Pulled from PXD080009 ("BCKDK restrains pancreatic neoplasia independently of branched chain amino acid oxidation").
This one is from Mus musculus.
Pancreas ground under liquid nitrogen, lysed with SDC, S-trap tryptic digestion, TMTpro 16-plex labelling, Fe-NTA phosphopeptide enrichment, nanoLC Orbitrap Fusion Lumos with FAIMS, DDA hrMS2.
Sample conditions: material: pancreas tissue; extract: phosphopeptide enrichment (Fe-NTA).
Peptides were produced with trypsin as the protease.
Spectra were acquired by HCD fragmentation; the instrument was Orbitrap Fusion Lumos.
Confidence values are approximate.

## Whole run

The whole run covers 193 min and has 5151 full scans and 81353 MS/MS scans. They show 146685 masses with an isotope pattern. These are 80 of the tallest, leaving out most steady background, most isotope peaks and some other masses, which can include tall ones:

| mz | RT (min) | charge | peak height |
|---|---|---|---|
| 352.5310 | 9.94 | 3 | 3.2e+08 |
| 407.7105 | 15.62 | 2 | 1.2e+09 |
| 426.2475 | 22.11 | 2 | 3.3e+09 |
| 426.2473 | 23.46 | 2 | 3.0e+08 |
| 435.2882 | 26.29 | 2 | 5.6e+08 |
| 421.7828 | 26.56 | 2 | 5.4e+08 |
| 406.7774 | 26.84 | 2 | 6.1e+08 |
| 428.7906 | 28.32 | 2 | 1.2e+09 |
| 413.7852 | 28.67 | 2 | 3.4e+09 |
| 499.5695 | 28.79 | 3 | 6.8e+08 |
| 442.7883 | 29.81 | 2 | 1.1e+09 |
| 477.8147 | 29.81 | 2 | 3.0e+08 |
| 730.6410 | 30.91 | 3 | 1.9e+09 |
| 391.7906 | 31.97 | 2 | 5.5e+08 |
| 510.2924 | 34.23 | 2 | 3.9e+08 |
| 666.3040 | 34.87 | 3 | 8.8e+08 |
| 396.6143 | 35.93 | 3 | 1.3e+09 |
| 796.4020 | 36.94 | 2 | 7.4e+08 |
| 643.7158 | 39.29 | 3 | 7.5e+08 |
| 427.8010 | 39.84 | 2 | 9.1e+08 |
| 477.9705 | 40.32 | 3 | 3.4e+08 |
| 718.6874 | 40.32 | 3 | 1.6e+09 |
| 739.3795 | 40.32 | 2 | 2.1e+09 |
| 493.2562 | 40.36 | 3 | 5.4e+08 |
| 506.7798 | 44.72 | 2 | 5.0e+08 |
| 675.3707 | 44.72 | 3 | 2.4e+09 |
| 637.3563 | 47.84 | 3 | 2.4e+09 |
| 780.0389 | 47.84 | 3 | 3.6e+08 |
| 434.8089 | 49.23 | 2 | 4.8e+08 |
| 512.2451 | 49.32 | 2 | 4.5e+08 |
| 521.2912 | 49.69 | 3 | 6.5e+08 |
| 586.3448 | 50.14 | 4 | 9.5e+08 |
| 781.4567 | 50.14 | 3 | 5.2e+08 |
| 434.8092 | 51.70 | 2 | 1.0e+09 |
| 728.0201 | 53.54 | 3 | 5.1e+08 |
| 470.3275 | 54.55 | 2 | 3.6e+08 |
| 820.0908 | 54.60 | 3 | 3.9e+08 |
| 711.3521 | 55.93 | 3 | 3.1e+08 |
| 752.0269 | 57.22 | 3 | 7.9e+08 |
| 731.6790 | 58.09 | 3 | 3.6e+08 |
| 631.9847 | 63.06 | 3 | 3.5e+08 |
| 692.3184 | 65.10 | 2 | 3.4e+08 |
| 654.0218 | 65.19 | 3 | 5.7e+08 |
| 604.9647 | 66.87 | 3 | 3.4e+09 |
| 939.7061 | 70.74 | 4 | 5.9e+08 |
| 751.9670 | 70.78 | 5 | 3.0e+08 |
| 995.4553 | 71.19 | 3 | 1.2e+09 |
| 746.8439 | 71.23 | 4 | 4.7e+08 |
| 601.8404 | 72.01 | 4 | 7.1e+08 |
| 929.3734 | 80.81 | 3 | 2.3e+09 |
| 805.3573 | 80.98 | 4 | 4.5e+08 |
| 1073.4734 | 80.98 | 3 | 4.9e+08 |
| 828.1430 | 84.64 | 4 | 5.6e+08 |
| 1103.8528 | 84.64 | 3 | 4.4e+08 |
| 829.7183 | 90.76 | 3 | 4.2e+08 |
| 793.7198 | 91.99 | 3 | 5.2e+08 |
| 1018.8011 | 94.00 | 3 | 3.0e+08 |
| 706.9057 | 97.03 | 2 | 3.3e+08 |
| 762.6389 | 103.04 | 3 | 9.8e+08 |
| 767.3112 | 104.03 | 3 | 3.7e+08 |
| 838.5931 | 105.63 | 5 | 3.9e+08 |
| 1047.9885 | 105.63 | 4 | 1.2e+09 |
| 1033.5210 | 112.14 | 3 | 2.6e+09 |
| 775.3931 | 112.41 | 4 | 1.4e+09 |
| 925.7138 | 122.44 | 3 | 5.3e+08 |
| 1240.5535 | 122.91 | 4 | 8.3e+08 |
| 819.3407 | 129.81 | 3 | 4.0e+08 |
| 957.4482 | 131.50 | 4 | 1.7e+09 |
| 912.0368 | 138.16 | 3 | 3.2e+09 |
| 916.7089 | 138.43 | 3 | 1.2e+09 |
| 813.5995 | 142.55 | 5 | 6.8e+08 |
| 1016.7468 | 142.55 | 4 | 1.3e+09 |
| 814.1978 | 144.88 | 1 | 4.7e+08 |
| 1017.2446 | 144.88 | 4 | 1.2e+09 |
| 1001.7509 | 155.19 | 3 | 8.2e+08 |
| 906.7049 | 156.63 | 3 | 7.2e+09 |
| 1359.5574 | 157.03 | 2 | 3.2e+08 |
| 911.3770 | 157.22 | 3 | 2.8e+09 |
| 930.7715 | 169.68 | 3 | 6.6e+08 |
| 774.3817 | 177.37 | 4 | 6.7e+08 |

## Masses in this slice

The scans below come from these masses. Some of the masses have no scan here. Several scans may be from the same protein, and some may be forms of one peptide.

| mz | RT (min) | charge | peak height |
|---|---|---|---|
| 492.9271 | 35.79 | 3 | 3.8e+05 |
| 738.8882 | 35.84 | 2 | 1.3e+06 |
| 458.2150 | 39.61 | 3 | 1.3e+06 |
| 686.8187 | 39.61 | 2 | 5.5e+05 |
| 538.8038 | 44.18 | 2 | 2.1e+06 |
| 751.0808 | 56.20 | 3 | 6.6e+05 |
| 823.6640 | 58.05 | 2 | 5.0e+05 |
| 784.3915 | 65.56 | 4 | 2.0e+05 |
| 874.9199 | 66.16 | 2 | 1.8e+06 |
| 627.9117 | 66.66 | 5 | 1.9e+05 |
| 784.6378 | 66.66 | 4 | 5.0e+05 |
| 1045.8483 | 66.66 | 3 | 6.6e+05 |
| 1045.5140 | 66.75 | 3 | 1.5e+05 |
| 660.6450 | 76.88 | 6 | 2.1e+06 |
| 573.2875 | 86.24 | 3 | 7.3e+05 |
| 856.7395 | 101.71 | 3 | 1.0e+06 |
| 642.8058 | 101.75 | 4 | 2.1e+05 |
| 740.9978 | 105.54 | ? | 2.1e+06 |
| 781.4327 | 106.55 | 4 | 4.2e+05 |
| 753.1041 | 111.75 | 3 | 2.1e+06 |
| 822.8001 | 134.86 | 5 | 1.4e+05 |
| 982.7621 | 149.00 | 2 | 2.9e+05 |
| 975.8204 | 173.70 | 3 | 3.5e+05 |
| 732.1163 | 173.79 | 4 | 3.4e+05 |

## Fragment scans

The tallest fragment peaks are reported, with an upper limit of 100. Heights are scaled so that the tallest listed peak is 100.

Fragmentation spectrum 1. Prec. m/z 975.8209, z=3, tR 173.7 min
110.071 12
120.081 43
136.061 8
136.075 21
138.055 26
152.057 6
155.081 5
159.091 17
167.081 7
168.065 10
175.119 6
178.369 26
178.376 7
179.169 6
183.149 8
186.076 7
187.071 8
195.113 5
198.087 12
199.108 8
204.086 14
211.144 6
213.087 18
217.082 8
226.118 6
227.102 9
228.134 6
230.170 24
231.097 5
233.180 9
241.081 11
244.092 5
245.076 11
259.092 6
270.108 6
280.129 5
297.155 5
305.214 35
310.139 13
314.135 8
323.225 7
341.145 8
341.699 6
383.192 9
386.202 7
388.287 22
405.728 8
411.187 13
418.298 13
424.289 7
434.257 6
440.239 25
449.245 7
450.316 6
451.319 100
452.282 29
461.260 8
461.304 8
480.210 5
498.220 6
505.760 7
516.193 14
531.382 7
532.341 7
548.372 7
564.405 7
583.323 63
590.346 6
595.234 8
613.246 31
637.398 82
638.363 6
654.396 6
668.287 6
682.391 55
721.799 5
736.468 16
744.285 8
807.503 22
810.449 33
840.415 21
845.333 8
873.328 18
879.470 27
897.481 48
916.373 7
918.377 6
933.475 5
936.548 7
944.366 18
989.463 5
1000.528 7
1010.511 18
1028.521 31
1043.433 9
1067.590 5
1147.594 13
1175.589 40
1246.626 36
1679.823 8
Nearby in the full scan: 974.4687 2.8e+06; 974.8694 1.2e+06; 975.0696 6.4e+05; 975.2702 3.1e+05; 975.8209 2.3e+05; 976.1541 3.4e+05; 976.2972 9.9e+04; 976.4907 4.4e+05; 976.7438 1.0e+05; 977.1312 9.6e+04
What it could be:
1. [+304.2071]-FMVQSMFAPPDTSDMEAVWK[+304.2071]: 99%
Annotated peaks:
120.081  F immonium
159.091  W immonium
195.113  internal PP
213.087  internal PD
217.082  internal DT
228.134  internal VQ
305.214  whole tag
310.139  internal PPD
314.135  internal PDT
411.187  internal PPDT
424.289  a1
451.319  y1
452.282  b1
498.220  internal PPDTS
516.193  internal PDTSD
583.323  b2
613.246  internal PPDTSD
637.398  y2
654.396  a3
682.391  b3
736.468  y3
807.503  y4
810.449  b4
840.415  y12^2+
879.470  b5-18
897.481  b5
936.548  y5
1000.528  a6
1010.511  b6-18
1028.521  b6
1067.590  y6
1147.594  a7
1175.589  b7
1246.626  b8
1679.823  y12

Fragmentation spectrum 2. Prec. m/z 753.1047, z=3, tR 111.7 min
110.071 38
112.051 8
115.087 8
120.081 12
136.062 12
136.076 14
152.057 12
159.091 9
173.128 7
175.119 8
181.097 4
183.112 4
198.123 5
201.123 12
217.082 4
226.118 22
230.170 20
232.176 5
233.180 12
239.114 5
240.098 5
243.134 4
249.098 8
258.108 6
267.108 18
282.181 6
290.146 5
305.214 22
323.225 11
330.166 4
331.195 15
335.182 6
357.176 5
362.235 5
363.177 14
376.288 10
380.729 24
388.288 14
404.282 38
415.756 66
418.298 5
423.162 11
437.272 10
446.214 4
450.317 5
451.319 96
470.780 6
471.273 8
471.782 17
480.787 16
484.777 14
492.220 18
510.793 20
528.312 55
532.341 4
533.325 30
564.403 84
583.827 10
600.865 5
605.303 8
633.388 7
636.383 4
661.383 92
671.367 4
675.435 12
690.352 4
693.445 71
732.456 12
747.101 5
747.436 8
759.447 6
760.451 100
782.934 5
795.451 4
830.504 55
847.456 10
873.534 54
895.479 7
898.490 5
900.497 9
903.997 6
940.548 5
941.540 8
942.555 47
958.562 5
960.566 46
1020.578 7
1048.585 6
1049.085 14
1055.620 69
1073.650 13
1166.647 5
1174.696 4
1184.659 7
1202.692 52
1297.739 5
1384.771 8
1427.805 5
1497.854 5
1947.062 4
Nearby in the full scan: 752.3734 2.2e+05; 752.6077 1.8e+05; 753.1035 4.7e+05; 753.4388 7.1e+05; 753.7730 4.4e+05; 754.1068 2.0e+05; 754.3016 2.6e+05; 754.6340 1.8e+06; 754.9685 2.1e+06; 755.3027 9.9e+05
What it could be:
1. [+304.2071]-VEQVLSLEPQHELK[+304.2071]: 99%
Annotated peaks:
110.071  H immonium
173.128  internal LS-28
183.112  internal LS-18
198.123  internal PQ-28
201.123  internal LS
226.118  internal PQ
239.114  internal HE-28
240.098  internal EQ-18
243.134  internal LE
249.098  internal HE-18
258.108  internal EQ
267.108  internal HE
305.214  whole tag
330.166  internal SLE
357.176  internal EQV
363.177  internal PQH
376.288  a1
404.282  b1
415.756  y4^2+
451.319  y1
470.780  y5-18^2+
471.273  y5-17^2+
492.220  internal EPQH
528.312  y6^2+
533.325  b2
564.403  y2
583.827  y7-18^2+
605.303  internal PQHEL
633.388  a3
661.383  b3
675.435  y3-18
693.445  y3
732.456  a4
747.101  p-18^3+
747.436  p-17^3+
760.451  b4
782.934  b11^2+
830.504  y4
847.456  b12^2+
873.534  b5
895.479  b13-17^2+
903.997  b13^2+
940.548  y5-18
941.540  y5-17
942.555  b6-18
958.562  y5
960.566  b6
1055.620  y6
1073.650  b7
1166.647  y7-18
1174.696  a8
1184.659  y7
1202.692  b8
1297.739  y8
1384.771  y9
1427.805  b10
1497.854  y10

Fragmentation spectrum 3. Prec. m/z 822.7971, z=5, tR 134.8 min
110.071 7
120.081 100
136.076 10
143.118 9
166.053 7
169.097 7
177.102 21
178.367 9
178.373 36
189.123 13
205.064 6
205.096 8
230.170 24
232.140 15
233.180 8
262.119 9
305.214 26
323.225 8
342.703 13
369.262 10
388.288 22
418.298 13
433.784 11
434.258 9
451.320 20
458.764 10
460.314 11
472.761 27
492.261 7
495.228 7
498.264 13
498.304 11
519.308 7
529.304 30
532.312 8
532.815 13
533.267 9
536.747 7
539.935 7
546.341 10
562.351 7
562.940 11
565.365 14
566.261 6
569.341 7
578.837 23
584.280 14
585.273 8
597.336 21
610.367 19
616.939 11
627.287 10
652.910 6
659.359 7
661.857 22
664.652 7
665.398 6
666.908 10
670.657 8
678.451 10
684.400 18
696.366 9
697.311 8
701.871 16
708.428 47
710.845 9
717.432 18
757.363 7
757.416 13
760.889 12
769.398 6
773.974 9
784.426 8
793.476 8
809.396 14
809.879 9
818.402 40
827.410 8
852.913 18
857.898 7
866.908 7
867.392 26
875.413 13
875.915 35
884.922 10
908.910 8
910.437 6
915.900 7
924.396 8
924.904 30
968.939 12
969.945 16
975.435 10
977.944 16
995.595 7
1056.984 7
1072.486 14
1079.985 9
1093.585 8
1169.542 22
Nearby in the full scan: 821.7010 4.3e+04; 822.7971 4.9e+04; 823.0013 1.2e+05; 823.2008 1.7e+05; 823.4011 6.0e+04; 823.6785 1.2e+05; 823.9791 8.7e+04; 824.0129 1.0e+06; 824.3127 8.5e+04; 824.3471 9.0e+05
What it could be:
1. [+304.2071]-LFLDS[+79.9663]SGSPSSLNVTEETMK[+304.2071]EPPPETDSVDGR: 40%
2. [+304.2071]-LFLDSSGS[+79.9663]PSSLNVTEETMK[+304.2071]EPPPETDSVDGR: 25%
3. [+304.2071]-LFLDSS[+79.9663]GSPSSLNVTEETMK[+304.2071]EPPPETDSVDGR: 15%
The doubt is over which residue is modified.
Annotated peaks, taking the likeliest candidate:
120.081  F immonium
232.140  y2
305.214  whole tag
418.298  b1
533.267  y5
536.747  y10^2+
565.365  b2
585.273  y11^2+
678.451  b3
793.476  b4
975.435  y9
1072.486  y10
1093.585  b8-98
1169.542  y11

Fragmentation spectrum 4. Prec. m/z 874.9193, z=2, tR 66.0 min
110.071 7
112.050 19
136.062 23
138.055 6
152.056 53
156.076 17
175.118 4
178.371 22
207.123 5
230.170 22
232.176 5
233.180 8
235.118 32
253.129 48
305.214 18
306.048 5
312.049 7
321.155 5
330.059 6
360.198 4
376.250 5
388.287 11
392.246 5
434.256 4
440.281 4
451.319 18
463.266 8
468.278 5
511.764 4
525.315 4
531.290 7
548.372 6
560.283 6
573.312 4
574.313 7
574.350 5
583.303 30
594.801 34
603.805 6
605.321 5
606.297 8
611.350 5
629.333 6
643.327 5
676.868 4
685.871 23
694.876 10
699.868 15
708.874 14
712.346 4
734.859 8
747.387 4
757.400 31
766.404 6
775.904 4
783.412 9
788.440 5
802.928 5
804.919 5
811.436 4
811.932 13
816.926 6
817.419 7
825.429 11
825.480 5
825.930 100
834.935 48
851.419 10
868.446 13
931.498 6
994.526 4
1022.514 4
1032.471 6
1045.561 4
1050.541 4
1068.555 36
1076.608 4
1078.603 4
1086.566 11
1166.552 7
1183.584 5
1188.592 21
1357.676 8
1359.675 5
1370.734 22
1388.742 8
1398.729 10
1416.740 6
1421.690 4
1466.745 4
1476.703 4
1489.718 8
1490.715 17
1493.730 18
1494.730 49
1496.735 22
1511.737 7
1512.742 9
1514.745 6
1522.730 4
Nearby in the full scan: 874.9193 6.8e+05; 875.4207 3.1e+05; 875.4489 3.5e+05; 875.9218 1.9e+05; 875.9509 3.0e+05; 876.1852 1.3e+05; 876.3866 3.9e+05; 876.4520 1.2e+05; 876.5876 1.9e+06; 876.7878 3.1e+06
What it could be:
1. [+304.2071]-YDERPGPS[+79.9663]PLPH: 99%
Annotated peaks:
110.071  H immonium
156.076  y1
235.118  y2-18
253.129  y2
305.214  whole tag
440.281  a1
463.266  y4
468.278  b1
511.764  b6^2+
583.303  b2
594.801  b8-98^2+
643.327  b9-98^2+
699.868  b10-98^2+
712.346  b3
783.412  y8-98
825.930  p-98^2+
851.419  b4-17
868.446  b4
994.526  a6
1022.514  b6
1068.555  y10-98
1183.584  y11-98
1188.592  b8-98
1398.729  b10-98

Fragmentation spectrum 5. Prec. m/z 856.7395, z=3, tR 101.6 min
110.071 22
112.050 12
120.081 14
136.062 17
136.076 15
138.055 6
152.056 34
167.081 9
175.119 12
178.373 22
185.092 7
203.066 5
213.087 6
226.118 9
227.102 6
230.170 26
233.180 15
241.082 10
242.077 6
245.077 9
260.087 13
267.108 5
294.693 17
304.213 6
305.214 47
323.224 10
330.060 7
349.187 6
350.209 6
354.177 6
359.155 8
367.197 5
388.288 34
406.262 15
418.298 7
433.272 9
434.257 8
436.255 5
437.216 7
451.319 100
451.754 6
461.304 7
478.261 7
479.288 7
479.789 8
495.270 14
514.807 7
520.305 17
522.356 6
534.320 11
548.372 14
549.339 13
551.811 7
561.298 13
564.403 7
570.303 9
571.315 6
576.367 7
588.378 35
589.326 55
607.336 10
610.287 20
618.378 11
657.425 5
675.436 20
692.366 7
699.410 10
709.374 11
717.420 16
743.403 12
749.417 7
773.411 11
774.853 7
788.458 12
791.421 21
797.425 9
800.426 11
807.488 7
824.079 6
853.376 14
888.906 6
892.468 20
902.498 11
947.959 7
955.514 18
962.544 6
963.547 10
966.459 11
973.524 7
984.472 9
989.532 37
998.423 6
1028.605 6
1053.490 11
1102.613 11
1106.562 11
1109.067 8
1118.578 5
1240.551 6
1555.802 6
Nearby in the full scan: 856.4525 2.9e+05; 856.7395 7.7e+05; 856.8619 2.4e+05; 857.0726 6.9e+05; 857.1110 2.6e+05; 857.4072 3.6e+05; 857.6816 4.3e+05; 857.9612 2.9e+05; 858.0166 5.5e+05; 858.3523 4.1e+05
What it could be:
1. [+304.2071]-TNS[+79.9663]PSIS[+79.9663]PSMLSNAEHK[+304.2071]: 90%
2. [+304.2071]-TNS[+79.9663]PSISPS[+79.9663]MLSNAEHK[+304.2071]: 5%
The doubt is over which residue is modified.
Annotated peaks, taking the likeliest candidate:
110.071  H immonium
294.693  y2^2+
305.214  whole tag
350.209  y3-18^2+
406.262  b1
451.319  y1
451.754  y5^2+
495.270  y6^2+
520.305  b2
551.811  y7^2+
588.378  y2
589.326  b3-98
699.410  y3-18
709.374  y10^2+
717.420  y3
773.411  b5-98
788.458  y4
800.426  y12-98^2+
824.079  p-98^3+
853.376  b5-18
892.468  y14-98^2+
902.498  y5
966.459  b6-18
984.472  b6
989.532  y6
1053.490  b7-98
1102.613  y7

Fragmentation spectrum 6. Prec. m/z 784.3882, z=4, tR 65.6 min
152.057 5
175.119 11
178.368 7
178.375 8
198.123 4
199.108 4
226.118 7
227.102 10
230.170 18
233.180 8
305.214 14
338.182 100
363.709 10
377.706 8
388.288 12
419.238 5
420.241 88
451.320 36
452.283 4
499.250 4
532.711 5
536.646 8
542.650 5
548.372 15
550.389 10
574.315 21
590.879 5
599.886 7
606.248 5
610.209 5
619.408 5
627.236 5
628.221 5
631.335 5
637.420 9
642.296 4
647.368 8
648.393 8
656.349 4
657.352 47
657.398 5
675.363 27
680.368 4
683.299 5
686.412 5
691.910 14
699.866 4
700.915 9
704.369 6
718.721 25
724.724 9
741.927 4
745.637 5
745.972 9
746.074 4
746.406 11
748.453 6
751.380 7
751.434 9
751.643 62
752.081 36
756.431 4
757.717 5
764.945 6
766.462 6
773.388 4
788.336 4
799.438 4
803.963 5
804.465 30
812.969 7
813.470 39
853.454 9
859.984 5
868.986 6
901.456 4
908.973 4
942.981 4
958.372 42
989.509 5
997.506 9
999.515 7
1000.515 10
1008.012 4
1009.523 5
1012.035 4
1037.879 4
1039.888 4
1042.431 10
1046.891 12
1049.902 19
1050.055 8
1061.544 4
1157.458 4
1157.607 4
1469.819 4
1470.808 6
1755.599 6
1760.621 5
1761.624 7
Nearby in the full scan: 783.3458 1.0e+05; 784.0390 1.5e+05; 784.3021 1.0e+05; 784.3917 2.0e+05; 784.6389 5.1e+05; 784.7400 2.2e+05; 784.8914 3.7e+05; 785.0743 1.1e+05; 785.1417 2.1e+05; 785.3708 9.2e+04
What it could be:
1. [+304.2071]-DPGTPENGNDQPQS[+79.9663]DK[+304.2071]ESVK[+304.2071]: 85%
2. [+304.2071]-DPGT[+79.9663]PENGNDQPQSDK[+304.2071]ESVK[+304.2071]: 15%
The doubt is over which residue is modified.
Annotated peaks, taking the likeliest candidate:
305.214  whole tag
420.241  b1
451.320  y1
550.389  y2
574.315  b3
590.879  y5-18^2+
599.886  y5^2+
619.408  y3-18
627.236  internal PENGND
637.420  y3
647.368  a4
648.393  y6-18^2+
657.352  b4-18
657.398  y6^2+
675.363  b4
691.910  y7-98^2+
748.453  y4-18
766.462  y4
804.465  y9-98^2+
853.454  y9^2+
901.456  b6
908.973  y10-17^2+

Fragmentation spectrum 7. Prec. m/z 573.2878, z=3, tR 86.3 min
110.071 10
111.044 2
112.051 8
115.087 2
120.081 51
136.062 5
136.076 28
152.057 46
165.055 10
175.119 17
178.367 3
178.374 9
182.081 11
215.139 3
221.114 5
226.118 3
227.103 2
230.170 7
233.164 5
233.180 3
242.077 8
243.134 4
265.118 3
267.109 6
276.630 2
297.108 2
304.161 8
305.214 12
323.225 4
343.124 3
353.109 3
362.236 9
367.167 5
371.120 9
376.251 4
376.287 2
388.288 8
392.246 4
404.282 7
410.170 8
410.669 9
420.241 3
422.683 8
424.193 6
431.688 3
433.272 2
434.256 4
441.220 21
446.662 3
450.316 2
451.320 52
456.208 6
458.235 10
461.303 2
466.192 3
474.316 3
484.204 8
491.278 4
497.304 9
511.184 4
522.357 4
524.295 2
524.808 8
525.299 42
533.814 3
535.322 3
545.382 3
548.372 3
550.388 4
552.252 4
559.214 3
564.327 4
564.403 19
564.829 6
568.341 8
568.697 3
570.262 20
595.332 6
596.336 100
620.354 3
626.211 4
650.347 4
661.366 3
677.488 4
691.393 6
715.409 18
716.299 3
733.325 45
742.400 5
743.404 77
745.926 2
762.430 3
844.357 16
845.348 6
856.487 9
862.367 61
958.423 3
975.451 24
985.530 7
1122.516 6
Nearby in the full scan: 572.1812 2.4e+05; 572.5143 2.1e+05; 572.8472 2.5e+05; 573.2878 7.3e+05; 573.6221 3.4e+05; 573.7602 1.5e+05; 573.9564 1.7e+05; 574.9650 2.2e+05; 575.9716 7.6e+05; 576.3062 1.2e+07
What it could be:
1. [+304.2071]-GYAFIEYEHER: 99%
Annotated peaks:
110.071  H immonium
120.081  F immonium
136.076  Y immonium
175.119  y1
215.139  internal IE-28
221.114  y3^2+
243.134  internal IE
267.109  internal EH
276.630  y4-18^2+
304.161  y2
305.214  whole tag
362.236  b1
367.167  y5^2+
422.683  y6-18^2+
424.193  y3-17
431.688  y6^2+
441.220  y3
497.304  a2
525.299  b2
552.252  y4-18
559.214  internal EYEH
568.341  a3
570.262  y4
596.336  b3
715.409  a4
716.299  y5-17
733.325  y5
743.404  b4
844.357  y6-18
845.348  y6-17
856.487  b5
862.367  y6
958.423  y7-17
975.451  y7
985.530  b6
1122.516  y8

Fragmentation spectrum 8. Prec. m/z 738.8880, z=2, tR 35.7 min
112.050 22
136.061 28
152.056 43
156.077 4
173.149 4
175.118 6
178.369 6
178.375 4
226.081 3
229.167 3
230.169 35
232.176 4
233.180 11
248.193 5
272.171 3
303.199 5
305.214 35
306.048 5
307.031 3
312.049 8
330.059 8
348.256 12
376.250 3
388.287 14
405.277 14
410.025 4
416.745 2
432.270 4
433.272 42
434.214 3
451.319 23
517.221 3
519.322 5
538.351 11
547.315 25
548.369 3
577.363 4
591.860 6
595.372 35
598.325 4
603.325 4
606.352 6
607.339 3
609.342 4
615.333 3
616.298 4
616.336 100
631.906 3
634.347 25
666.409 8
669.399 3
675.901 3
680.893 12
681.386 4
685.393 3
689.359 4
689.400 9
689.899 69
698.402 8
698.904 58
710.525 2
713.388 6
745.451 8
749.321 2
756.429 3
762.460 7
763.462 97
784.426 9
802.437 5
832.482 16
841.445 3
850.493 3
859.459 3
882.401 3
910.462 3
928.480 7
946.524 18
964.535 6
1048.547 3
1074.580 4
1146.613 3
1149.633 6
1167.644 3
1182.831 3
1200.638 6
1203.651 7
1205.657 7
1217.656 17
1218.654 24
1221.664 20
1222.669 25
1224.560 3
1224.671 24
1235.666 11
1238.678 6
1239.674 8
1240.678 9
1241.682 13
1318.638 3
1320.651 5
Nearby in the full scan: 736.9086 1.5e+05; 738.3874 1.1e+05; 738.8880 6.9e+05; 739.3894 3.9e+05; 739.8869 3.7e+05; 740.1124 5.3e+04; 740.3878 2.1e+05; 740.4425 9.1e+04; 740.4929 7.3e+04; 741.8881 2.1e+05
What it could be:
1. [+304.2071]-QNS[+79.9663]PAGSK[+304.2071]: 99%
Annotated peaks:
305.214  whole tag
405.277  a1
416.745  y6-98^2+
433.272  b1
451.319  y1
519.322  a2
538.351  y2
547.315  b2
577.363  y3-18
595.372  y3
616.336  b3-98
666.409  y4
689.899  p-98^2+
713.388  b4-98
745.451  y5-18
763.462  y5
784.426  b5-98
832.482  y6-98
841.445  b6-98
882.401  b5
928.480  b7-98
946.524  y7-98

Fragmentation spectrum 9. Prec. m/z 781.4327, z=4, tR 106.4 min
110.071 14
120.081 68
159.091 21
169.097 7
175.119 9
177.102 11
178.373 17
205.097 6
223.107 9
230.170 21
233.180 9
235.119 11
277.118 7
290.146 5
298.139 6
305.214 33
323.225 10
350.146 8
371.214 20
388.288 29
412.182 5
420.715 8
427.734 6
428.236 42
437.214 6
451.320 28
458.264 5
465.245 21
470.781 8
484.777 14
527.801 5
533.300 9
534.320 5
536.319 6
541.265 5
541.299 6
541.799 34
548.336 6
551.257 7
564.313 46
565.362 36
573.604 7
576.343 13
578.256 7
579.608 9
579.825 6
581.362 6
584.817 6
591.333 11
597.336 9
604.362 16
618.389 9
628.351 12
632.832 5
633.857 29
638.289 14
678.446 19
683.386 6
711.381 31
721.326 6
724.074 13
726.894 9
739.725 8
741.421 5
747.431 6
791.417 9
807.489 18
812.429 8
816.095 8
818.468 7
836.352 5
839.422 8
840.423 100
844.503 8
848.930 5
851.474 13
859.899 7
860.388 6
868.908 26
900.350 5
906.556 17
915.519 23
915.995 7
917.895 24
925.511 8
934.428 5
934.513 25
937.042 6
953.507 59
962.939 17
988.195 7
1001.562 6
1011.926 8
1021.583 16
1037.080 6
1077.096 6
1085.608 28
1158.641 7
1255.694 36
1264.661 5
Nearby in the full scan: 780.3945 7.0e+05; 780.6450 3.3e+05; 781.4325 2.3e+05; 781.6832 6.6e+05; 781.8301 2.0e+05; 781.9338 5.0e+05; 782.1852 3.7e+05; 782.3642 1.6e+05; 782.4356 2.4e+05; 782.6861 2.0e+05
What it could be:
1. [+304.2071]-C[+57.0215]VFELPAENAK[+304.2071]PHDVEINK[+304.2071]: 99%
Annotated peaks:
110.071  H immonium
120.081  F immonium
169.097  internal PA
235.119  internal PH
277.118  internal FE
298.139  internal PAE
305.214  whole tag
350.146  internal PHD
412.182  internal PAEN
451.320  y1
465.245  b1
536.319  a2
548.336  y2-17
564.313  b2
565.362  y2
578.256  internal PHDVE
579.825  y7^2+
618.389  internal NAK[+304.2071]
628.351  y8^2+
678.446  y3
683.386  a3
711.381  b3
724.074  y14^3+
739.725  b14^3+
747.431  internal ENAK[+304.2071]
807.489  y4
812.429  a4
840.423  b4
844.503  y9^2+
906.556  y5
915.519  internal PAENAK[+304.2071]
925.511  b11-18^2+
934.513  b11^2+
937.042  y11^2+
953.507  b5
1001.562  y12^2+
1021.583  y6
1037.080  y13^2+
1077.096  y14-17^2+
1085.608  y14^2+
1158.641  y7
1255.694  y8

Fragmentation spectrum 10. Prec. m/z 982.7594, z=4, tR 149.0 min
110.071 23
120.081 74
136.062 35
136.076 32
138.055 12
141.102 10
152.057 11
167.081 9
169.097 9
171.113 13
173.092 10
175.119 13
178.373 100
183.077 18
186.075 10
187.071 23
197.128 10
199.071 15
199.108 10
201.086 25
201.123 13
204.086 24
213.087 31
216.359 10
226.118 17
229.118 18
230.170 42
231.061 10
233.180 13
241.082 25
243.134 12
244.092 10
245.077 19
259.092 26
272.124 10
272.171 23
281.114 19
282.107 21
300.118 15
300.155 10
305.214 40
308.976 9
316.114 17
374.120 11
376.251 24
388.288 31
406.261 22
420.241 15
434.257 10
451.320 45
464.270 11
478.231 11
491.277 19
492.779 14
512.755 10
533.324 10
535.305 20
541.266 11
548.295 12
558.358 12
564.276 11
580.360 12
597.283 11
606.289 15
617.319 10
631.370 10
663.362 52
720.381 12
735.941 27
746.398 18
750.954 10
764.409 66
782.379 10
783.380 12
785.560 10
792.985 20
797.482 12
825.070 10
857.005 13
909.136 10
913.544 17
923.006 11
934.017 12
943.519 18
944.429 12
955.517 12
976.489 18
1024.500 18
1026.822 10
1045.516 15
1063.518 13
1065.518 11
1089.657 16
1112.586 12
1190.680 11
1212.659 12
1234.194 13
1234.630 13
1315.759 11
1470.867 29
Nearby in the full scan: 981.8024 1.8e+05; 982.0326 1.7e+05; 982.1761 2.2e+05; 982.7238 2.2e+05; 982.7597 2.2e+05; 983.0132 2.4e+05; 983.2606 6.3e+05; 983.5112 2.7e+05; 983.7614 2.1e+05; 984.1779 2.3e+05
What it could be:
1. [+304.2071]-TEQTPDSLGMS[+79.9663]LSFSHLELPQRPPK[+304.2071]PAIY: 30%
2. [+304.2071]-TEQTPDSLGMSLS[+79.9663]FSHLELPQRPPK[+304.2071]PAIY: 30%
3. [+304.2071]-TEQTPDSLGMSLSFS[+79.9663]HLELPQRPPK[+304.2071]PAIY: 30%
The doubt is over which residue is modified.
Annotated peaks, taking the likeliest candidate:
110.071  H immonium
120.081  F immonium
136.076  Y immonium
282.107  internal PDS-18
300.118  internal PDS
305.214  whole tag
406.261  b1
535.305  b2
663.362  b3
735.941  y10^2+
746.398  b4-18
764.409  b4
857.005  y12^2+
913.544  y13^2+
976.489  b6
1045.516  b7-18
1063.518  b7
1089.657  y7
1190.680  y18-17^2+
1470.867  y10

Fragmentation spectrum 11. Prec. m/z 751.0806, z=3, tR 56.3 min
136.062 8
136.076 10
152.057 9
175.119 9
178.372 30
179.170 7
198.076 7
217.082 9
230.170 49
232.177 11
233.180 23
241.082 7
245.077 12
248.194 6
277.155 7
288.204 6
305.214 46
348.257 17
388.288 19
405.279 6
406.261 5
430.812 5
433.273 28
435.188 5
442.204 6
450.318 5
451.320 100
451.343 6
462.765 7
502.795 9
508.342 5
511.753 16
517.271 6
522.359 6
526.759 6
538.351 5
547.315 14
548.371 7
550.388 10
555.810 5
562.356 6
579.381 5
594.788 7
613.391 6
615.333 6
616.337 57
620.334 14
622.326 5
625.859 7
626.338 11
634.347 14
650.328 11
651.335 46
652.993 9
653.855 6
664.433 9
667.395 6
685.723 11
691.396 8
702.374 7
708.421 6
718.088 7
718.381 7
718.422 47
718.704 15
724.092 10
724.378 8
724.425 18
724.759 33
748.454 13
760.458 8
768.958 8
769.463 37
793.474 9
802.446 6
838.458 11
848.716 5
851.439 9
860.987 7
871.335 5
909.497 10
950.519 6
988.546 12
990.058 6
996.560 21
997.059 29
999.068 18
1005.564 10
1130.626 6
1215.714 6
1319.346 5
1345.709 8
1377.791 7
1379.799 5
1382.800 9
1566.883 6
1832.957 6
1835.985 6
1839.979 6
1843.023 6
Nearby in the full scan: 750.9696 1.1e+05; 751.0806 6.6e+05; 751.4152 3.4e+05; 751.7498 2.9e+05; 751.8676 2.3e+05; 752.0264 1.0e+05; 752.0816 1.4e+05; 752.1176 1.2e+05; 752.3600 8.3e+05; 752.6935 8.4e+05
Relative to scan 8, the neutral mass is about 774.46 Da heavier. Shared peaks include that scan's b1, b2 and y1.
What it could be:
1. [+304.2071]-QNSPAGS[+79.9663]K[+304.2071]ENVK[+304.2071]: 55%
2. [+304.2071]-QNS[+79.9663]PAGSK[+304.2071]ENVK[+304.2071]: 45%
The doubt is over which residue is modified.
Annotated peaks, taking the likeliest candidate:
305.214  whole tag
405.279  a1
433.273  b1
451.320  y1
547.315  b2
550.388  y2
613.391  y5^2+
616.337  b3-18
634.347  b3
664.433  y3
718.422  p-98^3+
760.458  y9-98^2+
793.474  y4

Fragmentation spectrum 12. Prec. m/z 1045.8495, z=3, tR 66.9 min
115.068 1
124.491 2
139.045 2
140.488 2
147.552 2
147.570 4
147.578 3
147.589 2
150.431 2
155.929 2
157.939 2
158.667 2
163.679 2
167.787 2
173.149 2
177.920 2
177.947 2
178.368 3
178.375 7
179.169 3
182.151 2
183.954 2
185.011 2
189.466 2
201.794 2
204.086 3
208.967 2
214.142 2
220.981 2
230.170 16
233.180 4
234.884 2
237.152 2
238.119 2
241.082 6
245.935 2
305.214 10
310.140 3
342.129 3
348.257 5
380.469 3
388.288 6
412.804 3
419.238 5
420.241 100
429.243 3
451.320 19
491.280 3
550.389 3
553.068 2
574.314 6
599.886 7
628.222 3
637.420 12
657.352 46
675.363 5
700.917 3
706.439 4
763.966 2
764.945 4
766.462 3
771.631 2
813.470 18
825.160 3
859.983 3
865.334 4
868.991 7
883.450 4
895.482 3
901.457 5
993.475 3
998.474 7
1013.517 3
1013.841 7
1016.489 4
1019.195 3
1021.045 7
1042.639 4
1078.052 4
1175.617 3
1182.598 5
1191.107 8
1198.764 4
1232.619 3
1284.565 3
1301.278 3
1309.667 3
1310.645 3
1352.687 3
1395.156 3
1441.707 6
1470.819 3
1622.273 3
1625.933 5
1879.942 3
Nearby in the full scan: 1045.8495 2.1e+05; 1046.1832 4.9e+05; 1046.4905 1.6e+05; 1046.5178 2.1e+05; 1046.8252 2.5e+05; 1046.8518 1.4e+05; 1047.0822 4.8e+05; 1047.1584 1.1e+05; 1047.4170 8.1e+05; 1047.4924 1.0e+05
Against scan 6, this peptide measures about 1.00 Da heavier. The peaks in common include scan 6's b1, b3, y1, y2, y3, y4 and y5^2+.
What it could be:
1. [+304.2071]-DPGT[+79.9663]PEN[+0.9840]GNDQPQSDK[+304.2071]ESVK[+304.2071]: 85%
Annotated peaks:
305.214  whole tag
342.129  internal PEN[+0.9840]
420.241  b1
451.320  y1
550.389  y2
574.314  b3
599.886  y5^2+
628.222  internal PEN[+0.9840]GND
637.420  y3
657.352  b4-98
700.917  y7^2+
764.945  y8^2+
766.462  y4
813.470  y9^2+
868.991  y10-17^2+
883.450  b6-98
998.474  b7-98
1078.052  y14^2+
1182.598  y16-17^2+
1191.107  y16^2+
1198.764  y5
1232.619  y17-98^2+
1284.565  b10-98
1309.667  y19-98^2+
1625.933  y9

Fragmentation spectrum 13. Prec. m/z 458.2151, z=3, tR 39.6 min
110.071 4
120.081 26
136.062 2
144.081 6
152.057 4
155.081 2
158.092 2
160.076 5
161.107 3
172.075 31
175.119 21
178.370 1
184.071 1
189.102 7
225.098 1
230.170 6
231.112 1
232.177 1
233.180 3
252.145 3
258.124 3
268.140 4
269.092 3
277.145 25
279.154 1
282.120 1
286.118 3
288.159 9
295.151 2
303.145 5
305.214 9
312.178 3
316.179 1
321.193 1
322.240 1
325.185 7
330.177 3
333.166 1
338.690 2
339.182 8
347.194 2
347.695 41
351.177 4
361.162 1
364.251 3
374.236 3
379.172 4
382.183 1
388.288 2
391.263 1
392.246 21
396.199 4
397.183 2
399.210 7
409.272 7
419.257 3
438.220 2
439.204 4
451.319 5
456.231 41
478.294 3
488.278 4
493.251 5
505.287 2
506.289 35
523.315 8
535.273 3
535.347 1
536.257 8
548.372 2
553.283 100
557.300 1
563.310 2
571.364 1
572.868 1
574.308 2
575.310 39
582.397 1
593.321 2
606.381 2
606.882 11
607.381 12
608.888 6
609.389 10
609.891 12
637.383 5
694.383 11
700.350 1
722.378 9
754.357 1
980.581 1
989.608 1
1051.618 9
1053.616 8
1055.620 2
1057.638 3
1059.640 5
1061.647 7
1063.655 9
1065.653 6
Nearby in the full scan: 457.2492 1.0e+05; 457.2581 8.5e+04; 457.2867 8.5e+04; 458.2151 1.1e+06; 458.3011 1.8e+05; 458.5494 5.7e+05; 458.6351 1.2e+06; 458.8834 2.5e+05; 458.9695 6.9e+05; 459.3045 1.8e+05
What it could be:
1. [+304.2071]-SNS[+79.9663]FPGSHR: 99%
Annotated peaks:
110.071  H immonium
120.081  F immonium
155.081  internal PG
158.092  y1-17
175.119  y1
225.098  internal SH
268.140  y5-18^2+
277.145  y5^2+
282.120  internal GSH
295.151  y2-17
305.214  whole tag
312.178  y2
364.251  a1
379.172  internal PGSH
382.183  y3-17
392.246  b1
399.210  y3
438.220  y4-18
439.204  y4-17
456.231  y4
478.294  a2
488.278  b2-18
506.289  b2
535.273  y5-18
536.257  y5-17
553.283  y5
575.310  b3-98
700.350  y6
722.378  b4-98

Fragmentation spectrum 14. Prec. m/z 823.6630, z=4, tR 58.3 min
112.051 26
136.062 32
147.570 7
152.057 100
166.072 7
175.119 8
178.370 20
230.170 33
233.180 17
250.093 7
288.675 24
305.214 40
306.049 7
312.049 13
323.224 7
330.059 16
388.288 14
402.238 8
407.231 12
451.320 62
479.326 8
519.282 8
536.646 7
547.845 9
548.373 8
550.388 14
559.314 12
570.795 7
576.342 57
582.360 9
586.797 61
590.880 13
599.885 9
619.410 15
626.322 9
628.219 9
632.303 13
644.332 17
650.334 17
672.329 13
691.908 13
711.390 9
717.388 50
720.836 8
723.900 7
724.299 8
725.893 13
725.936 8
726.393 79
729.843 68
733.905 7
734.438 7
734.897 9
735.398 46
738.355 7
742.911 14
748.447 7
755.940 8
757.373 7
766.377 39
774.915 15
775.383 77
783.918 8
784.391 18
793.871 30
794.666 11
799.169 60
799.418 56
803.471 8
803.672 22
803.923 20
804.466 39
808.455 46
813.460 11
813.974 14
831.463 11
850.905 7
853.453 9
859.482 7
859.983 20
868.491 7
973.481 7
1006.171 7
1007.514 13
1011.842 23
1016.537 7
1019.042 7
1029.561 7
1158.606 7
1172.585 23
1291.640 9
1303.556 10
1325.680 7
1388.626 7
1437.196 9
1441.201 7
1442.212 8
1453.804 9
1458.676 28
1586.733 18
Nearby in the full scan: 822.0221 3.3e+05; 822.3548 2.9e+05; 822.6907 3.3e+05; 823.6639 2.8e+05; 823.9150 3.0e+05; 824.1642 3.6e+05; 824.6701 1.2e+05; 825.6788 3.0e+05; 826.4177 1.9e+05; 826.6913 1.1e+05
Relative to scan 12, the neutral mass is about 156.10 Da heavier. Shared peaks include scan 12's y1 and y2. Moved by the same mass: scan 12's b1 to 576.342 (b2 here).
What it could be:
1. [+304.2071]-RDPGTPEN[+0.9840]GNDQPQSDK[+304.2071]ES[+79.9663]VK[+304.2071]: 90%
Annotated peaks:
288.675  b2^2+
305.214  whole tag
407.231  b5-18^2+
451.320  y1
550.388  y2
559.314  b2-17
576.342  b2
586.797  b8^2+
590.880  y5-98^2+
619.410  y3-98
628.219  internal PEN[+0.9840]GND
650.334  y11^3+
672.329  b10^2+
691.908  y7-98^2+
717.388  y3
720.836  b11-18^2+
729.843  b11^2+
748.447  y4-98
755.940  y8-98^2+
793.871  b12^2+
799.169  p-98^4+
799.418  p-98^4+ iso1
803.471  a5
804.466  y9-98^2+
813.460  b5-18
831.463  b5
853.453  y9^2+
868.491  y10-98^2+
1172.585  b8
1458.676  b11
1586.733  b12

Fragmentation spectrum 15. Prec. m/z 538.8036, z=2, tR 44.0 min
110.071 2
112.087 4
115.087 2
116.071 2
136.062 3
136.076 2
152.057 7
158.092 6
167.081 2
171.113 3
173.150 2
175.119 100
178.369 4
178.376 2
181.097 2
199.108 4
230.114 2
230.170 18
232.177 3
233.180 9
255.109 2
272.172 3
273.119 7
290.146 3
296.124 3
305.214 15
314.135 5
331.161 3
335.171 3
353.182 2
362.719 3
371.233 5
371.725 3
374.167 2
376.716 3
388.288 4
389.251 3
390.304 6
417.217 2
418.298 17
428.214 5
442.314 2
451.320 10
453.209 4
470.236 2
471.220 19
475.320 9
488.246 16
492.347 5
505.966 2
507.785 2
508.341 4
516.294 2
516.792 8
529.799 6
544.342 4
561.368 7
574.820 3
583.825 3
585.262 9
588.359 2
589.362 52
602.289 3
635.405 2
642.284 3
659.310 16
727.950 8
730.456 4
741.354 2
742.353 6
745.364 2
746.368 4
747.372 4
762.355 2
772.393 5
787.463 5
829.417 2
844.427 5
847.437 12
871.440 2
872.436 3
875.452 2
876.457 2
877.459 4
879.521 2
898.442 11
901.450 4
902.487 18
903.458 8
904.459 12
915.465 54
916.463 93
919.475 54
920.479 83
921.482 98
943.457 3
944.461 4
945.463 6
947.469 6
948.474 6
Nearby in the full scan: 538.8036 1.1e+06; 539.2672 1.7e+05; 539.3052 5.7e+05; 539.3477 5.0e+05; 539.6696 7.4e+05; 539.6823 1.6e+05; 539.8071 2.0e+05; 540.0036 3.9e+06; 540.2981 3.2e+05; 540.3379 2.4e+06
What it could be:
1. [+304.2071]-LGNPTDR: 98%
Annotated peaks:
112.087  R-17 immonium
158.092  y1-17
175.119  y1
273.119  y2-17
290.146  y2
296.124  internal PTD-18
305.214  whole tag
314.135  internal PTD
374.167  y3-17
390.304  a1
418.298  b1
470.236  y4-18
471.220  y4-17
475.320  b2
488.246  y4
529.799  p-18^2+
561.368  a3
585.262  y5-17
589.362  b3
602.289  y5
642.284  y6-17
659.310  y6
787.463  b5
902.487  b6

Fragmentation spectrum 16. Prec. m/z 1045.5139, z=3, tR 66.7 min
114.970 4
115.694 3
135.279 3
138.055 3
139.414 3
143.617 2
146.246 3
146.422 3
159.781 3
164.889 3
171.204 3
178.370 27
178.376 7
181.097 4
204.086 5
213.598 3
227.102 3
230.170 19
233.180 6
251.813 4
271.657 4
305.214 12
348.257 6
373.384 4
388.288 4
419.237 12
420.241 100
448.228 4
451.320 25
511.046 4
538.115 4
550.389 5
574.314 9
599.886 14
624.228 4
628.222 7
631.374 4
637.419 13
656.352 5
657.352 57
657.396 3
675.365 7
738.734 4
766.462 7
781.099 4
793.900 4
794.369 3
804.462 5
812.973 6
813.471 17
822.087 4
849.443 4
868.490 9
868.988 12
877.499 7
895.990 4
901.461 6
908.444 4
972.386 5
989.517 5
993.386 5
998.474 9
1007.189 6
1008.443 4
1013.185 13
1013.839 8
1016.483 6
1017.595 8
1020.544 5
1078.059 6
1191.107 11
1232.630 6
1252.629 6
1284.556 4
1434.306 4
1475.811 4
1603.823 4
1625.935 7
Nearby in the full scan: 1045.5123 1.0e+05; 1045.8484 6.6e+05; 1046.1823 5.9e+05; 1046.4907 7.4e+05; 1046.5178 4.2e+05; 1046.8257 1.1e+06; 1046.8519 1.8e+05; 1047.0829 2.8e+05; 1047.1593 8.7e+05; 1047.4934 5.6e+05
Same neutral mass as scan 6, at another charge. A modification may sit on another residue here, which would move the fragments between the two sites. Shared peaks include scan 6's b1, b3, y1, y2, y3, y4, y5^2+ and y6^2+.
What it could be:
1. [+304.2071]-DPGT[+79.9663]PENGNDQPQSDK[+304.2071]ESVK[+304.2071]: 75%
2. [+304.2071]-DPGTPENGNDQPQS[+79.9663]DK[+304.2071]ESVK[+304.2071]: 15%
The doubt is over which residue is modified.
Annotated peaks, taking the likeliest candidate:
227.102  internal PE
305.214  whole tag
420.241  b1
451.320  y1
550.389  y2
574.314  b3
599.886  y5^2+
637.419  y3
657.352  b4-98
657.396  y6^2+
766.462  y4
804.462  y9-18^2+
813.471  y9^2+
868.490  y10-18^2+
868.988  y10-17^2+
877.499  y10^2+
989.517  internal PQSDK[+304.2071]E
1020.544  y13^2+
1625.935  y9

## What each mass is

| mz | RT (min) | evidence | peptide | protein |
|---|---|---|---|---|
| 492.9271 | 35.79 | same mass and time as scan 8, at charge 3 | [+304.2071]-QNS[+79.9663]PAGSK[+304.2071] | Atxn2 |
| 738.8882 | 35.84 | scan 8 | [+304.2071]-QNS[+79.9663]PAGSK[+304.2071] | Atxn2 |
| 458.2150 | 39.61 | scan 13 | [+304.2071]-SNS[+79.9663]FPGSHR | Arhgef5 |
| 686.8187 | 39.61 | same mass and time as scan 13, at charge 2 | [+304.2071]-SNS[+79.9663]FPGSHR | Arhgef5 |
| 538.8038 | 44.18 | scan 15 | [+304.2071]-LGNPTDR | Vapb |
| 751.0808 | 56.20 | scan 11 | [+304.2071]-QNSPAGS[+79.9663]K[+304.2071]ENVK[+304.2071] (site uncertain) | Atxn2 |
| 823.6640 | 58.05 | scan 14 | [+304.2071]-RDPGTPEN[+0.9840]GNDQPQSDK[+304.2071]ES[+79.9663]VK[+304.2071] | Emcn |
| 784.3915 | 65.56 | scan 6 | [+304.2071]-DPGTPENGNDQPQS[+79.9663]DK[+304.2071]ESVK[+304.2071] (site uncertain) | Emcn |
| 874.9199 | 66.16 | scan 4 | [+304.2071]-YDERPGPS[+79.9663]PLPH | Snrnp70 |
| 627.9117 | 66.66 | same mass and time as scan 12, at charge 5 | [+304.2071]-DPGT[+79.9663]PEN[+0.9840]GNDQPQSDK[+304.2071]ESVK[+304.2071] | Emcn |
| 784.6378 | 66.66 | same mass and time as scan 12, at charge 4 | [+304.2071]-DPGT[+79.9663]PEN[+0.9840]GNDQPQSDK[+304.2071]ESVK[+304.2071] | Emcn |
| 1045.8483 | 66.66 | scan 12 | [+304.2071]-DPGT[+79.9663]PEN[+0.9840]GNDQPQSDK[+304.2071]ESVK[+304.2071] | Emcn |
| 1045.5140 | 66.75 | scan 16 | [+304.2071]-DPGT[+79.9663]PENGNDQPQSDK[+304.2071]ESVK[+304.2071] (site uncertain) | Emcn |
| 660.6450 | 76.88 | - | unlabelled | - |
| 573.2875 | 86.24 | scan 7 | [+304.2071]-GYAFIEYEHER | Snrnp70 |
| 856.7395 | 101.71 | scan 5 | [+304.2071]-TNS[+79.9663]PSIS[+79.9663]PSMLSNAEHK[+304.2071] (site uncertain) | Atxn2 |
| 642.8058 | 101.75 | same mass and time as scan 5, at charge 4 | [+304.2071]-TNS[+79.9663]PSIS[+79.9663]PSMLSNAEHK[+304.2071] (site uncertain) | Atxn2 |
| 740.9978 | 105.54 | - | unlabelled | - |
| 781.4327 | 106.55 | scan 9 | [+304.2071]-C[+57.0215]VFELPAENAK[+304.2071]PHDVEINK[+304.2071] | Vapb |
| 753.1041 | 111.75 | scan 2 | [+304.2071]-VEQVLSLEPQHELK[+304.2071] | Vapb |
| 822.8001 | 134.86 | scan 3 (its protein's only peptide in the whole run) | [+304.2071]-LFLDS[+79.9663]SGSPSSLNVTEETMK[+304.2071]EPPPETDSVDGR (site uncertain) | Lcor (rests on one peptide) |
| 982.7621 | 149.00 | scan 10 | [+304.2071]-TEQTPDSLGMS[+79.9663]LSFSHLELPQRPPK[+304.2071]PAIY (site uncertain) | Arhgef5 |
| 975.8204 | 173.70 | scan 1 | [+304.2071]-FMVQSMFAPPDTSDMEAVWK[+304.2071] | Vapb |
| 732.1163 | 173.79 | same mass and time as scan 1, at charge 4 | [+304.2071]-FMVQSMFAPPDTSDMEAVWK[+304.2071] | Vapb |

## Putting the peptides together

- Scans 1, 2, 9 and 15: 4 peptides of Vesicle-associated membrane protein-associated protein B (Vapb, Q9QY76). These scans cover residues 4-17, 32-38, 88-107 and 121-139 of its 243 residues.
- Scans 4 and 7: 2 peptides of U1 small nuclear ribonucleoprotein 70 kDa (Snrnp70, Q62376). These scans cover residues 145-155 and 219-230 of its 448 residues.
- Scans 5, 8 and 11: 3 peptides of Ataxin-2 (Atxn2, O70305). These scans cover residues 725-736 and 830-846 of its 1285 residues.
- Scans 6, 12, 14 and 16: 2 peptides of Endomucin (Emcn, Q9R0H2). These scans cover residues 219-239 of its 261 residues.
- Scans 10 and 13: 2 peptides of Rho guanine nucleotide exchange factor 5 (Arhgef5, E9Q7D5). These scans cover residues 591-628 of its 1581 residues.